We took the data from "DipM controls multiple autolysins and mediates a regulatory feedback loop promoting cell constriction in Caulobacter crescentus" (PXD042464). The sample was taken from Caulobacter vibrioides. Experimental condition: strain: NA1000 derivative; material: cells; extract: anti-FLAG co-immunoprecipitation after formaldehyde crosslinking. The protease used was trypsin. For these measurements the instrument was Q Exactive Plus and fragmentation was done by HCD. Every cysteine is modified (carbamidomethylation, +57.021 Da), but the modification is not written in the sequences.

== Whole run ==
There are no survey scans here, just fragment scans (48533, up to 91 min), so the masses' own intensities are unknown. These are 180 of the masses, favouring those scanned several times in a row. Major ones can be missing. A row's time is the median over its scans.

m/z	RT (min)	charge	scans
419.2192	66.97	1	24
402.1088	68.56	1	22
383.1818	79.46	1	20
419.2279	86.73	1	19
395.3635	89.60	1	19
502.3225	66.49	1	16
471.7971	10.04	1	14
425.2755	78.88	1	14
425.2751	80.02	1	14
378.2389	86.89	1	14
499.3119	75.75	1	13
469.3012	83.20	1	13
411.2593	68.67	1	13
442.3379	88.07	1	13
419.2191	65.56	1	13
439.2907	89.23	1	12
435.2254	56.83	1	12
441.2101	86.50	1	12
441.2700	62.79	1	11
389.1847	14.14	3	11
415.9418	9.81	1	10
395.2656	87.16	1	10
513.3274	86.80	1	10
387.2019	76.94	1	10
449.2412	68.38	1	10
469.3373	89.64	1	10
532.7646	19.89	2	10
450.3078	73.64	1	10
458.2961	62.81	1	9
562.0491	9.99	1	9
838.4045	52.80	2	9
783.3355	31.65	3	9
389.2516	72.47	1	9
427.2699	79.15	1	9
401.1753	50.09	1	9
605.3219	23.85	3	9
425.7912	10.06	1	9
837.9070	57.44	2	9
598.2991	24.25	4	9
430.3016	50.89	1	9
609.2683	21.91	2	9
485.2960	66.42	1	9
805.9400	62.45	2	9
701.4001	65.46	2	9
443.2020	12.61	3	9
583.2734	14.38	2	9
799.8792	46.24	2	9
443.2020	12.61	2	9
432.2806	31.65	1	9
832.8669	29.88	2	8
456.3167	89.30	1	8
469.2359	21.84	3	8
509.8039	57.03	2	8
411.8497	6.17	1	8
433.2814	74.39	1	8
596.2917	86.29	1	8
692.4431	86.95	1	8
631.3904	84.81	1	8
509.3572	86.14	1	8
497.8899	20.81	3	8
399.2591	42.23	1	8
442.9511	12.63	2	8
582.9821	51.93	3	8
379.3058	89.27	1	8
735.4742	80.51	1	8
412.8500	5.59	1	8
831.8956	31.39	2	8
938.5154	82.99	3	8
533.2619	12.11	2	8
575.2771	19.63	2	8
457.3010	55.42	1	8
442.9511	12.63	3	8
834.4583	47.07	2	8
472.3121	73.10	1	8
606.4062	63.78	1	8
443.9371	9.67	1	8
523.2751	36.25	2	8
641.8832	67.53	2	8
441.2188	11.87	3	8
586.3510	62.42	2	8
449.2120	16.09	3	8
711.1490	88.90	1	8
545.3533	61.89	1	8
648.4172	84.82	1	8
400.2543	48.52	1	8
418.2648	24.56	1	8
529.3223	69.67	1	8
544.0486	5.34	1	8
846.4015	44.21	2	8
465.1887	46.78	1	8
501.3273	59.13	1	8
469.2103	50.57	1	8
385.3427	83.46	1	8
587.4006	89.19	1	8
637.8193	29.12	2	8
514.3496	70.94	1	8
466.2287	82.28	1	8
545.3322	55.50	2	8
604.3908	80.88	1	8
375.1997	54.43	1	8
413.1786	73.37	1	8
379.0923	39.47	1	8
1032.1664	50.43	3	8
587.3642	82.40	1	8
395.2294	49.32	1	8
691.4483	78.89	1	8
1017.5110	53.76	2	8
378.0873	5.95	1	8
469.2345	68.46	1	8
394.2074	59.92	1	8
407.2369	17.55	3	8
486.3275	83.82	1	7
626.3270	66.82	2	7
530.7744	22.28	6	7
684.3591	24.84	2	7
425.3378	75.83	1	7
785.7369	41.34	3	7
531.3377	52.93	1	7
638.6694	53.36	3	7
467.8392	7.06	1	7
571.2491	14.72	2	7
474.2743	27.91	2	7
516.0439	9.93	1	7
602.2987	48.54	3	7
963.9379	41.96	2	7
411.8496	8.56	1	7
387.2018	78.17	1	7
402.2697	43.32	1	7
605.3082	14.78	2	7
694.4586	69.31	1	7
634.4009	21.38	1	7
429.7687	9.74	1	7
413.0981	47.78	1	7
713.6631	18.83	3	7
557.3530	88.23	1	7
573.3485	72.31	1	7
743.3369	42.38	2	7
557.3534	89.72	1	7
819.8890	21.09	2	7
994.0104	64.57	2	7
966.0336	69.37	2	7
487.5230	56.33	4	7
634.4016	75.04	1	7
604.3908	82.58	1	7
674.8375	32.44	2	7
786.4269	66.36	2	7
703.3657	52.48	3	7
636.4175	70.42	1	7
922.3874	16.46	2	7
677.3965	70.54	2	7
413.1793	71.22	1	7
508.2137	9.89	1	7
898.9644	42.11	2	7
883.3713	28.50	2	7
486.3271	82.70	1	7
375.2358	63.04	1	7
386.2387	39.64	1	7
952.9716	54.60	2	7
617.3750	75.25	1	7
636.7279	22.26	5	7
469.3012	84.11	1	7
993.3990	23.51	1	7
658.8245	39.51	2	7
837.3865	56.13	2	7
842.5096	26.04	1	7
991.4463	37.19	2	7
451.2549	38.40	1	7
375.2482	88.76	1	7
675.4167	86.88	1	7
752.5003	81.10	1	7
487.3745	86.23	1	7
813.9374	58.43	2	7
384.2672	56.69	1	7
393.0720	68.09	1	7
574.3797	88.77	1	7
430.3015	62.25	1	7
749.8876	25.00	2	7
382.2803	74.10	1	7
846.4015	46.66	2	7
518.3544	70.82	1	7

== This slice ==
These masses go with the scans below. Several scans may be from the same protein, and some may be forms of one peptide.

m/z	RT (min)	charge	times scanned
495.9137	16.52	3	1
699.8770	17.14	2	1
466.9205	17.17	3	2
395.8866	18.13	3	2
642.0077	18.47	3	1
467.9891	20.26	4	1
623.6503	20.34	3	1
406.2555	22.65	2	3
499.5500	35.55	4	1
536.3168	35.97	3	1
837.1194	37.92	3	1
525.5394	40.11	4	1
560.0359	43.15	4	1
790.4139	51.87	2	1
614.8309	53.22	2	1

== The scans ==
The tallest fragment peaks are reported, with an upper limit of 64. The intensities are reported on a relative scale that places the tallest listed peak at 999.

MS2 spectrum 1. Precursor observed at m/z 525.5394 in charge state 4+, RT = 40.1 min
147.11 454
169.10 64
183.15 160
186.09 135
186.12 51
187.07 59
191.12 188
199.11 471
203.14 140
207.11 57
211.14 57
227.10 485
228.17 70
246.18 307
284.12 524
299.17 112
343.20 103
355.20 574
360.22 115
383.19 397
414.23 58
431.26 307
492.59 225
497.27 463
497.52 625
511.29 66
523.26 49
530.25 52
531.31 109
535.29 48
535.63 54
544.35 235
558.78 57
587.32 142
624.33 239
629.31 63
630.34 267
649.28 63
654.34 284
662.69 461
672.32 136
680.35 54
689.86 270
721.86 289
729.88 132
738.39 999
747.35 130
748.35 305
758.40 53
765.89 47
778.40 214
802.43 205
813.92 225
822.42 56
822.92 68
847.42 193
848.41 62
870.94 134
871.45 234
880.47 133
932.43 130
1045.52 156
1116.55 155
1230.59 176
Call: LPEGVKPAMDRDFVIANVK
Chance of being right: 0.99
Source protein: Large ribosomal subunit protein bL25 (rplY, B8GZU9)
Fragment matches:
147.11 454 y1
169.10 64 internal-PA
183.15 160 a2
186.09 135 internal-AN
186.12 51 none
187.07 59 internal-EG
191.12 188 none
199.11 471 internal-PE-CO
203.14 140 none
207.11 57 none
211.14 57 b2
227.10 485 internal-PE
228.17 70 y2-H2O
246.18 307 y2
284.12 524 internal-PEG
299.17 112 internal-IAN
343.20 103 y3-NH3
355.20 574 none
360.22 115 y3
383.19 397 internal-PEGV
414.23 58 y4-NH3
431.26 307 y4
492.59 225 y13+++
497.27 463 y18++++
497.52 625 y18++++ isotope
511.29 66 internal-PEGVK
523.26 49 none
530.25 52 none
531.31 109 y9++
535.29 48 y14+++
535.63 54 y14+++ isotope
544.35 235 y5
558.78 57 none
587.32 142 y16+++
624.33 239 none
629.31 63 none
630.34 267 y17+++
649.28 63 none
654.34 284 y11++
662.69 461 y18+++
672.32 136 none
680.35 54 none
689.86 270 y12++
721.86 289 none
729.88 132 y13-NH3++
738.39 999 y13++
747.35 130 none
748.35 305 none
758.40 53 none
765.89 47 none
778.40 214 b14++
802.43 205 y14++
813.92 225 none
822.42 56 none
822.92 68 none
847.42 193 none
848.41 62 none
870.94 134 none
871.45 234 none
880.47 133 y16++
932.43 130 none
1045.52 156 none
1116.55 155 none
1230.59 176 none

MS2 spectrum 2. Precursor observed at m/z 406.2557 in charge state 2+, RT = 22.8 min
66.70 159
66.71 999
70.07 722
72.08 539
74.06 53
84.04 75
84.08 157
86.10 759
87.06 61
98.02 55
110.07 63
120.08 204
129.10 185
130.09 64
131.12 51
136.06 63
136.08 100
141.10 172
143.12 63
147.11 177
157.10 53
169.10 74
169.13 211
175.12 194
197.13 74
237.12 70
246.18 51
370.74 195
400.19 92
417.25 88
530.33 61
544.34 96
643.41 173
Call: APVNIAVK
Chance of being right: 0.99
Source protein: Large ribosomal subunit protein bL25 (rplY, B8GZU9)
Fragment matches:
66.70 159 none
66.71 999 none
70.07 722 immonium P
72.08 539 immonium V
74.06 53 none
84.04 75 none
84.08 157 immonium K-NH3
86.10 759 immonium L/I
87.06 61 immonium N
98.02 55 none
110.07 63 none
120.08 204 none
129.10 185 y1-H2O
130.09 64 y1-NH3
131.12 51 none
136.06 63 none
136.08 100 none
141.10 172 a2
143.12 63 none
147.11 177 y1
157.10 53 none
169.10 74 b2
169.13 211 internal-PV-CO
175.12 194 none
197.13 74 internal-PV
237.12 70 none
246.18 51 y2
370.74 195 y7++
400.19 92 none
417.25 88 none
530.33 61 none
544.34 96 y5
643.41 173 y6

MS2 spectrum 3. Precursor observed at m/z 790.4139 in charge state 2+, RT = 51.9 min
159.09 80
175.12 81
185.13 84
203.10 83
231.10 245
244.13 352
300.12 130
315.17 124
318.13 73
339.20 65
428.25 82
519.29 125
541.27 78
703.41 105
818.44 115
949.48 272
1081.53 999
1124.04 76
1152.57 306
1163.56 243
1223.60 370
Call: SGVIAAPEYAELGFR
Chance of being right: 0.90
Source protein: 3-oxoacyl-[acyl-carrier-protein] synthase 1 (CCNA_03835, A0A0H3CCM3)
Fragment matches:
159.09 80 none
175.12 81 y1
185.13 84 internal-IA
203.10 83 none
231.10 245 none
244.13 352 b3
300.12 130 none
315.17 124 none
318.13 73 none
339.20 65 b4-H2O
428.25 82 b5
519.29 125 none
541.27 78 y9++
703.41 105 none
818.44 115 none
949.48 272 none
1081.53 999 y9
1124.04 76 none
1152.57 306 y10
1163.56 243 none
1223.60 370 y11
Another precursor seems to contribute: TESVDVMDALGSSIR/2 at m/z 790.38, with b2 = 231.10 | b3 = 318.13 | y5 = 519.29 | y7 = 703.41 | y8 = 818.44 | y9 = 949.48

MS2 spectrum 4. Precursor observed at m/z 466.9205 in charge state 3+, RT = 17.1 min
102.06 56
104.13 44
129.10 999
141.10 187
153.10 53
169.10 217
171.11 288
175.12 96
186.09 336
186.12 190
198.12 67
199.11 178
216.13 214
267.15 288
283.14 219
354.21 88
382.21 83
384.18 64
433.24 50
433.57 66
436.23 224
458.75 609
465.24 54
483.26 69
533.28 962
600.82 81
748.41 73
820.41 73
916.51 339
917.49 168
Call: TPANVPASKPGFGR
Chance of being right: 0.99
Source protein: Phosphogluconate dehydratase (edd, A0A0H3CB86)
Fragment matches:
102.06 56 none
104.13 44 none
129.10 999 none
141.10 187 internal-PA-CO
153.10 53 none
169.10 217 internal-PA
171.11 288 a2
175.12 96 y1
186.09 336 internal-AN
186.12 190 none
198.12 67 internal-SK-H2O
199.11 178 b2
216.13 214 internal-SK
267.15 288 y5++
283.14 219 internal-PAN
354.21 88 none
382.21 83 internal-PANV
384.18 64 b4
433.24 50 y13+++
433.57 66 y13+++ isotope
436.23 224 y4
458.75 609 y9++
465.24 54 b5-H2O
483.26 69 b5
533.28 962 y5
600.82 81 y12++
748.41 73 y7
820.41 73 none
916.51 339 y9
917.49 168 none

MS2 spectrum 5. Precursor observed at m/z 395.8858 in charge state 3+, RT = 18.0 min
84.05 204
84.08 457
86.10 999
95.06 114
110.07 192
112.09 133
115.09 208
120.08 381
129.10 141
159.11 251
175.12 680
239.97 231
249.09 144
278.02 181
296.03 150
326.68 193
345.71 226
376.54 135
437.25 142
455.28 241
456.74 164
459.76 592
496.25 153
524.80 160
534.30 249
Call: (pyro)-QRLDRPYVR
Chance of being right: 0.90
Source protein: NADH-quinone oxidoreductase (nuoG, A0A0H3C8S6)
Fragment matches:
84.05 204 a1
84.08 457 none
86.10 999 immonium L/I
95.06 114 none
110.07 192 none
112.09 133 immonium R-NH3
115.09 208 none
120.08 381 none
129.10 141 none
159.11 251 none
175.12 680 y1
239.97 231 none
249.09 144 none
278.02 181 none
296.03 150 none
326.68 193 b5++
345.71 226 y5++
376.54 135 none
437.25 142 y3
455.28 241 none
456.74 164 b7++
459.76 592 y7++
496.25 153 b4
524.80 160 none
534.30 249 y4

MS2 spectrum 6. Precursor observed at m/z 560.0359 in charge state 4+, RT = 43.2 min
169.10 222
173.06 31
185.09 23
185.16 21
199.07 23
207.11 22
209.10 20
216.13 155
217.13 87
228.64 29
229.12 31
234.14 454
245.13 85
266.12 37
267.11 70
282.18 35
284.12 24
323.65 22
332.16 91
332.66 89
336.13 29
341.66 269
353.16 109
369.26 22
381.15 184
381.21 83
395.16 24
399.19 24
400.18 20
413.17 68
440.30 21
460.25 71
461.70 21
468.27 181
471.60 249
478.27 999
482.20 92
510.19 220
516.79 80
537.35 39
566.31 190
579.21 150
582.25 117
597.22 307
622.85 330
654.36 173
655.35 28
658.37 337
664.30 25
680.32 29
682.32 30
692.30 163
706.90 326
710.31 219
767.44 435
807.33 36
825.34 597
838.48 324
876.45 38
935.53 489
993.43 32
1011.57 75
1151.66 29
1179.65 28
Call: DGAHESLDPAIVRPVSDPFSK
Chance of being right: 0.99
Source protein: Phosphogluconate dehydratase (edd, A0A0H3CB86)
Fragment matches:
169.10 222 internal-PA
173.06 31 b2
185.09 23 none
185.16 21 none
199.07 23 none
207.11 22 none
209.10 20 internal-AH
216.13 155 y2-H2O
217.13 87 internal-PF-CO
228.64 29 none
229.12 31 internal-LD
234.14 454 y2
245.13 85 internal-PF
266.12 37 internal-GAH
267.11 70 internal-HE
282.18 35 internal-PAI
284.12 24 internal-DPA
323.65 22 none
332.16 91 internal-PFS
332.66 89 none
336.13 29 none
341.66 269 none
353.16 109 a4
369.26 22 internal-IVR
381.15 184 b4
381.21 83 y3
395.16 24 internal-GAHE
399.19 24 internal-PVSD
400.18 20 none
413.17 68 b8++
440.30 21 internal-AIVR
460.25 71 y4-H2O
461.70 21 b9++
468.27 181 none
471.60 249 y13+++
478.27 999 y4
482.20 92 a5
510.19 220 b5
516.79 80 none
537.35 39 internal-PAIVR
566.31 190 y10++
579.21 150 b6-H2O
582.25 117 none
597.22 307 b6
622.85 330 y11++
654.36 173 none
655.35 28 none
658.37 337 y12++
664.30 25 none
680.32 29 y6
682.32 30 none
692.30 163 b7-H2O
706.90 326 y13++
710.31 219 b7
767.44 435 none
807.33 36 b8-H2O
825.34 597 b8
838.48 324 none
876.45 38 y8
935.53 489 none
993.43 32 b10
1011.57 75 none
1151.66 29 none
1179.65 28 none

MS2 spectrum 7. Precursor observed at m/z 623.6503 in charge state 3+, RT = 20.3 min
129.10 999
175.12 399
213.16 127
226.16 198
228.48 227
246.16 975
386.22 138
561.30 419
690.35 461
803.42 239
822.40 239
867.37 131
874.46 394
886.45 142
Call: PKADEPNDKAIESLDAR
Chance of being right: 0.99
Source protein: ATP synthase protein I (CCNA_00374, A0A0H3C5Q8)
Fragment matches:
129.10 999 none
175.12 399 y1
213.16 127 none
226.16 198 b2
228.48 227 none
246.16 975 y2
386.22 138 none
561.30 419 y5
690.35 461 y6
803.42 239 y7
822.40 239 y15++
867.37 131 b8
874.46 394 y8
886.45 142 y16++

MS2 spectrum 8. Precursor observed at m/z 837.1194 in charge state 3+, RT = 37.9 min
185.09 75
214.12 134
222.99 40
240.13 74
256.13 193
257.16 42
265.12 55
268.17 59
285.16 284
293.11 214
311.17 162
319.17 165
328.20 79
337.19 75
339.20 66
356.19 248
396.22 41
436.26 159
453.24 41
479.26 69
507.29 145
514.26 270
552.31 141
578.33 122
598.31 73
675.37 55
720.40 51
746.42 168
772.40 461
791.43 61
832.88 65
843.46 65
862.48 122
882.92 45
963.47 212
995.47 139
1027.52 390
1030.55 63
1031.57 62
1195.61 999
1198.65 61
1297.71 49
Call: unidentified

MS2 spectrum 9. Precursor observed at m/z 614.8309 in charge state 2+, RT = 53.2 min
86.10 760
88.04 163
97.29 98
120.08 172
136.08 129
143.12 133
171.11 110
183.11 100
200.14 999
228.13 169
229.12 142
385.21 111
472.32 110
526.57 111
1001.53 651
Call: NIDDLADIALR
Chance of being right: 0.60
Competing matches: something else [0.40]
Source protein: L-lactate dehydrogenase (lldD, B8H3Q5), if the peptide is right
Fragment matches:
86.10 760 immonium L/I
88.04 163 immonium D
97.29 98 none
120.08 172 none
136.08 129 none
143.12 133 none
171.11 110 none
183.11 100 none
200.14 999 a2
228.13 169 b2
229.12 142 internal-ID
385.21 111 none
472.32 110 y4
526.57 111 none
1001.53 651 y9

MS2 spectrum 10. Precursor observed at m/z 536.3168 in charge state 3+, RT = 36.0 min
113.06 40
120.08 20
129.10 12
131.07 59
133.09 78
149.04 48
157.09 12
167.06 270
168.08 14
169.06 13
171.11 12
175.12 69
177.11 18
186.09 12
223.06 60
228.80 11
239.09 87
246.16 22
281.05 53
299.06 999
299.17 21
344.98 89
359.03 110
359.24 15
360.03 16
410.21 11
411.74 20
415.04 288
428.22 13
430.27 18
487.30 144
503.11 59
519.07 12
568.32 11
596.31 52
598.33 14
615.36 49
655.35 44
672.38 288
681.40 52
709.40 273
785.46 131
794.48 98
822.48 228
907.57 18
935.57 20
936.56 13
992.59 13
Call: AAERPAIIIGQGALAR
Chance of being right: 0.99
Source protein: NADH-quinone oxidoreductase (nuoG, A0A0H3C8S6)
Fragment matches:
113.06 40 none
120.08 20 none
129.10 12 none
131.07 59 none
133.09 78 none
149.04 48 none
157.09 12 none
167.06 270 none
168.08 14 none
169.06 13 none
171.11 12 none
175.12 69 y1
177.11 18 none
186.09 12 none
223.06 60 none
228.80 11 none
239.09 87 none
246.16 22 y2
281.05 53 none
299.06 999 none
299.17 21 none
344.98 89 none
359.03 110 none
359.24 15 y3
360.03 16 none
410.21 11 none
411.74 20 b8++
415.04 288 none
428.22 13 b4
430.27 18 y4
487.30 144 y5
503.11 59 none
519.07 12 none
568.32 11 a6
596.31 52 b6
598.33 14 y6-NH3
615.36 49 y6
655.35 44 y7-NH3
672.38 288 y7
681.40 52 b14++
709.40 273 b7
785.46 131 y8
794.48 98 a8
822.48 228 b8
907.57 18 a9
935.57 20 b9
936.56 13 none
992.59 13 b10

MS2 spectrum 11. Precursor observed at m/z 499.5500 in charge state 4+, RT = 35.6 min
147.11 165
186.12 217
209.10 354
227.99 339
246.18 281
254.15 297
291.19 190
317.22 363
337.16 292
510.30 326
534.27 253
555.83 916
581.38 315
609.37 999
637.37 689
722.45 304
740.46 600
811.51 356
Call: AGKVPGVLYGGGKAPVNIAVK
Chance of being right: 0.90
Source protein: Large ribosomal subunit protein bL25 (rplY, B8GZU9)
Fragment matches:
147.11 165 y1
186.12 217 internal-GK
209.10 354 none
227.99 339 none
246.18 281 y2
254.15 297 internal-VPG
291.19 190 none
317.22 363 y3
337.16 292 none
510.30 326 b6
534.27 253 none
555.83 916 y12++
581.38 315 a7
609.37 999 b7
637.37 689 y13++
722.45 304 b8
740.46 600 y7
811.51 356 y8

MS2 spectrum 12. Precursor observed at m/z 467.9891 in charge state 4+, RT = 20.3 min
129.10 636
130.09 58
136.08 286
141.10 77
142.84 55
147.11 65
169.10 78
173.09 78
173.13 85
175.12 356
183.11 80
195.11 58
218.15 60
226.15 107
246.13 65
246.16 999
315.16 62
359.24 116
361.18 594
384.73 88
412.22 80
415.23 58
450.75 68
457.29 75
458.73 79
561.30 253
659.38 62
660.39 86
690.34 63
The same neutral mass as scan 7, at another charge and at about the same time. Shared peaks include that scan's b2, y1, y2, y5 and y6.
Call: PKADEPNDKAIESLDAR
Chance of being right: 0.90
Source protein: ATP synthase protein I (CCNA_00374, A0A0H3C5Q8)
Fragment matches:
129.10 636 none
130.09 58 none
136.08 286 none
141.10 77 none
142.84 55 none
147.11 65 none
169.10 78 none
173.09 78 none
173.13 85 none
175.12 356 y1
183.11 80 none
195.11 58 none
218.15 60 none
226.15 107 b2
246.13 65 none
246.16 999 y2
315.16 62 internal-KAD
359.24 116 none
361.18 594 y3
384.73 88 none
412.22 80 b4
415.23 58 none
450.75 68 none
457.29 75 none
458.73 79 none
561.30 253 y5
659.38 62 none
660.39 86 none
690.34 63 y6

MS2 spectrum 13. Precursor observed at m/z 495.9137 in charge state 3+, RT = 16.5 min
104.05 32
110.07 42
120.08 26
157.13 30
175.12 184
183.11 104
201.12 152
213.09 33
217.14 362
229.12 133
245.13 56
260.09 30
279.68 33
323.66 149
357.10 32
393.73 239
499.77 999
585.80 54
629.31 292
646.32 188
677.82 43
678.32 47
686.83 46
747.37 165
Call: LDSGDPDVEAGVRR
Chance of being right: 0.99
Source protein: Membrane alanine aminopeptidase (CCNA_01202, A0A0H3C5Y0)
Fragment matches:
104.05 32 none
110.07 42 none
120.08 26 none
157.13 30 none
175.12 184 y1
183.11 104 none
201.12 152 a2
213.09 33 internal-DP
217.14 362 none
229.12 133 b2
245.13 56 none
260.09 30 internal-DSG
279.68 33 y5++
323.66 149 none
357.10 32 none
393.73 239 y7++
499.77 999 y9++
585.80 54 y11++
629.31 292 y12++
646.32 188 none
677.82 43 y13-H2O++
678.32 47 y13-NH3++
686.83 46 y13++
747.37 165 none

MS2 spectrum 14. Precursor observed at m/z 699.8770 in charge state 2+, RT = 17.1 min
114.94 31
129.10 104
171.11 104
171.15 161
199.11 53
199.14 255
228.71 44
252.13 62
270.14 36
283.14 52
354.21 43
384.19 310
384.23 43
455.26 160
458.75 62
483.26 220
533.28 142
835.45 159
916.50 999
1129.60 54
Same neutral mass as scan 4, at another charge and at about the same time. Recurring here: scan 4's b2, b4, b5, y5, y9 and y9++.
Call: TPANVPASKPGFGR
Chance of being right: 0.90
Source protein: Phosphogluconate dehydratase (edd, A0A0H3CB86)
Fragment matches:
114.94 31 none
129.10 104 none
171.11 104 a2
171.15 161 none
199.11 53 b2
199.14 255 none
228.71 44 none
252.13 62 b3-H2O
270.14 36 b3
283.14 52 internal-PAN
354.21 43 none
384.19 310 b4
384.23 43 none
455.26 160 a5
458.75 62 y9++
483.26 220 b5
533.28 142 y5
835.45 159 none
916.50 999 y9
1129.60 54 y11

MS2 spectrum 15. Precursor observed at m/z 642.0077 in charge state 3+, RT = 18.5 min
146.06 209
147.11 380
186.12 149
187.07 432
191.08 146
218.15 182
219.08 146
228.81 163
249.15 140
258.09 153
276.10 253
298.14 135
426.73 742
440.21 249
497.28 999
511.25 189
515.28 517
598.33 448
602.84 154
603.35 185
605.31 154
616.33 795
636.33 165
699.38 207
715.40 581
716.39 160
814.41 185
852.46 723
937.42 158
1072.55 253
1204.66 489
Call: MSGASGKTPAAIHVTPEAAK
Chance of being right: 0.90
Source protein: Phosphogluconate dehydratase (edd, A0A0H3CB86)
Fragment matches:
146.06 209 none
147.11 380 y1
186.12 149 internal-GK
187.07 432 none
191.08 146 a2
218.15 182 y2
219.08 146 b2
228.81 163 none
249.15 140 none
258.09 153 b3-H2O
276.10 253 b3
298.14 135 internal-PEA
426.73 742 y8++
440.21 249 none
497.28 999 none
511.25 189 none
515.28 517 y5
598.33 448 y6-H2O
602.84 154 y12++
603.35 185 none
605.31 154 b13++
616.33 795 y6
636.33 165 precursor-NH3+++
699.38 207 none
715.40 581 y7
716.39 160 none
814.41 185 none
852.46 723 y8
937.42 158 none
1072.55 253 b12
1204.66 489 y12

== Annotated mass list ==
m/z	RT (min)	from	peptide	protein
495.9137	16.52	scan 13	LDSGDPDVEAGVRR	Membrane alanine aminopeptidase (A0A0H3C5Y0)
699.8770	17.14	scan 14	TPANVPASKPGFGR	edd
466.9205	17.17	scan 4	TPANVPASKPGFGR	edd
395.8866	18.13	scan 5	(pyro)-QRLDRPYVR	nuoG
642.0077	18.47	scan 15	MSGASGKTPAAIHVTPEAAK	edd
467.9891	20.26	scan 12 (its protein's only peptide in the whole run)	PKADEPNDKAIESLDAR	ATP synthase protein I (A0A0H3C5Q8) (rests on one peptide)
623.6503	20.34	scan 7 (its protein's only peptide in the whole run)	PKADEPNDKAIESLDAR	ATP synthase protein I (A0A0H3C5Q8) (rests on one peptide)
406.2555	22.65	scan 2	APVNIAVK	rplY
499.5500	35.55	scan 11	AGKVPGVLYGGGKAPVNIAVK	rplY
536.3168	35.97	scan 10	AAERPAIIIGQGALAR	nuoG
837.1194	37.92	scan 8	not assigned	-
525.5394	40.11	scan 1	LPEGVKPAMDRDFVIANVK	rplY
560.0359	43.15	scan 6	DGAHESLDPAIVRPVSDPFSK	edd
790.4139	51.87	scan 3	SGVIAAPEYAELGFR	3-oxoacyl-[acyl-carrier-protein] synthase 1 (A0A0H3CCM3)
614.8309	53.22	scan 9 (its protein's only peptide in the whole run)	NIDDLADIALR (uncertain)	lldD, if the peptide is right (rests on one peptide)

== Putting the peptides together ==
- Scans 1, 2 and 11: 3 peptides of Large ribosomal subunit protein bL25 (rplY, B8GZU9). These scans cover residues 25-45 and 165-183 of its 197 residues.
- Scans 4, 6, 14 and 15: 3 peptides of Phosphogluconate dehydratase (edd, A0A0H3CB86). These scans cover residues 398-418, 514-533 and 568-581 of its 602 residues.
- Scans 5 and 10: 2 peptides of NADH-quinone oxidoreductase (nuoG, A0A0H3C8S6). These scans cover residues 271-279 and 436-451 of its 686 residues.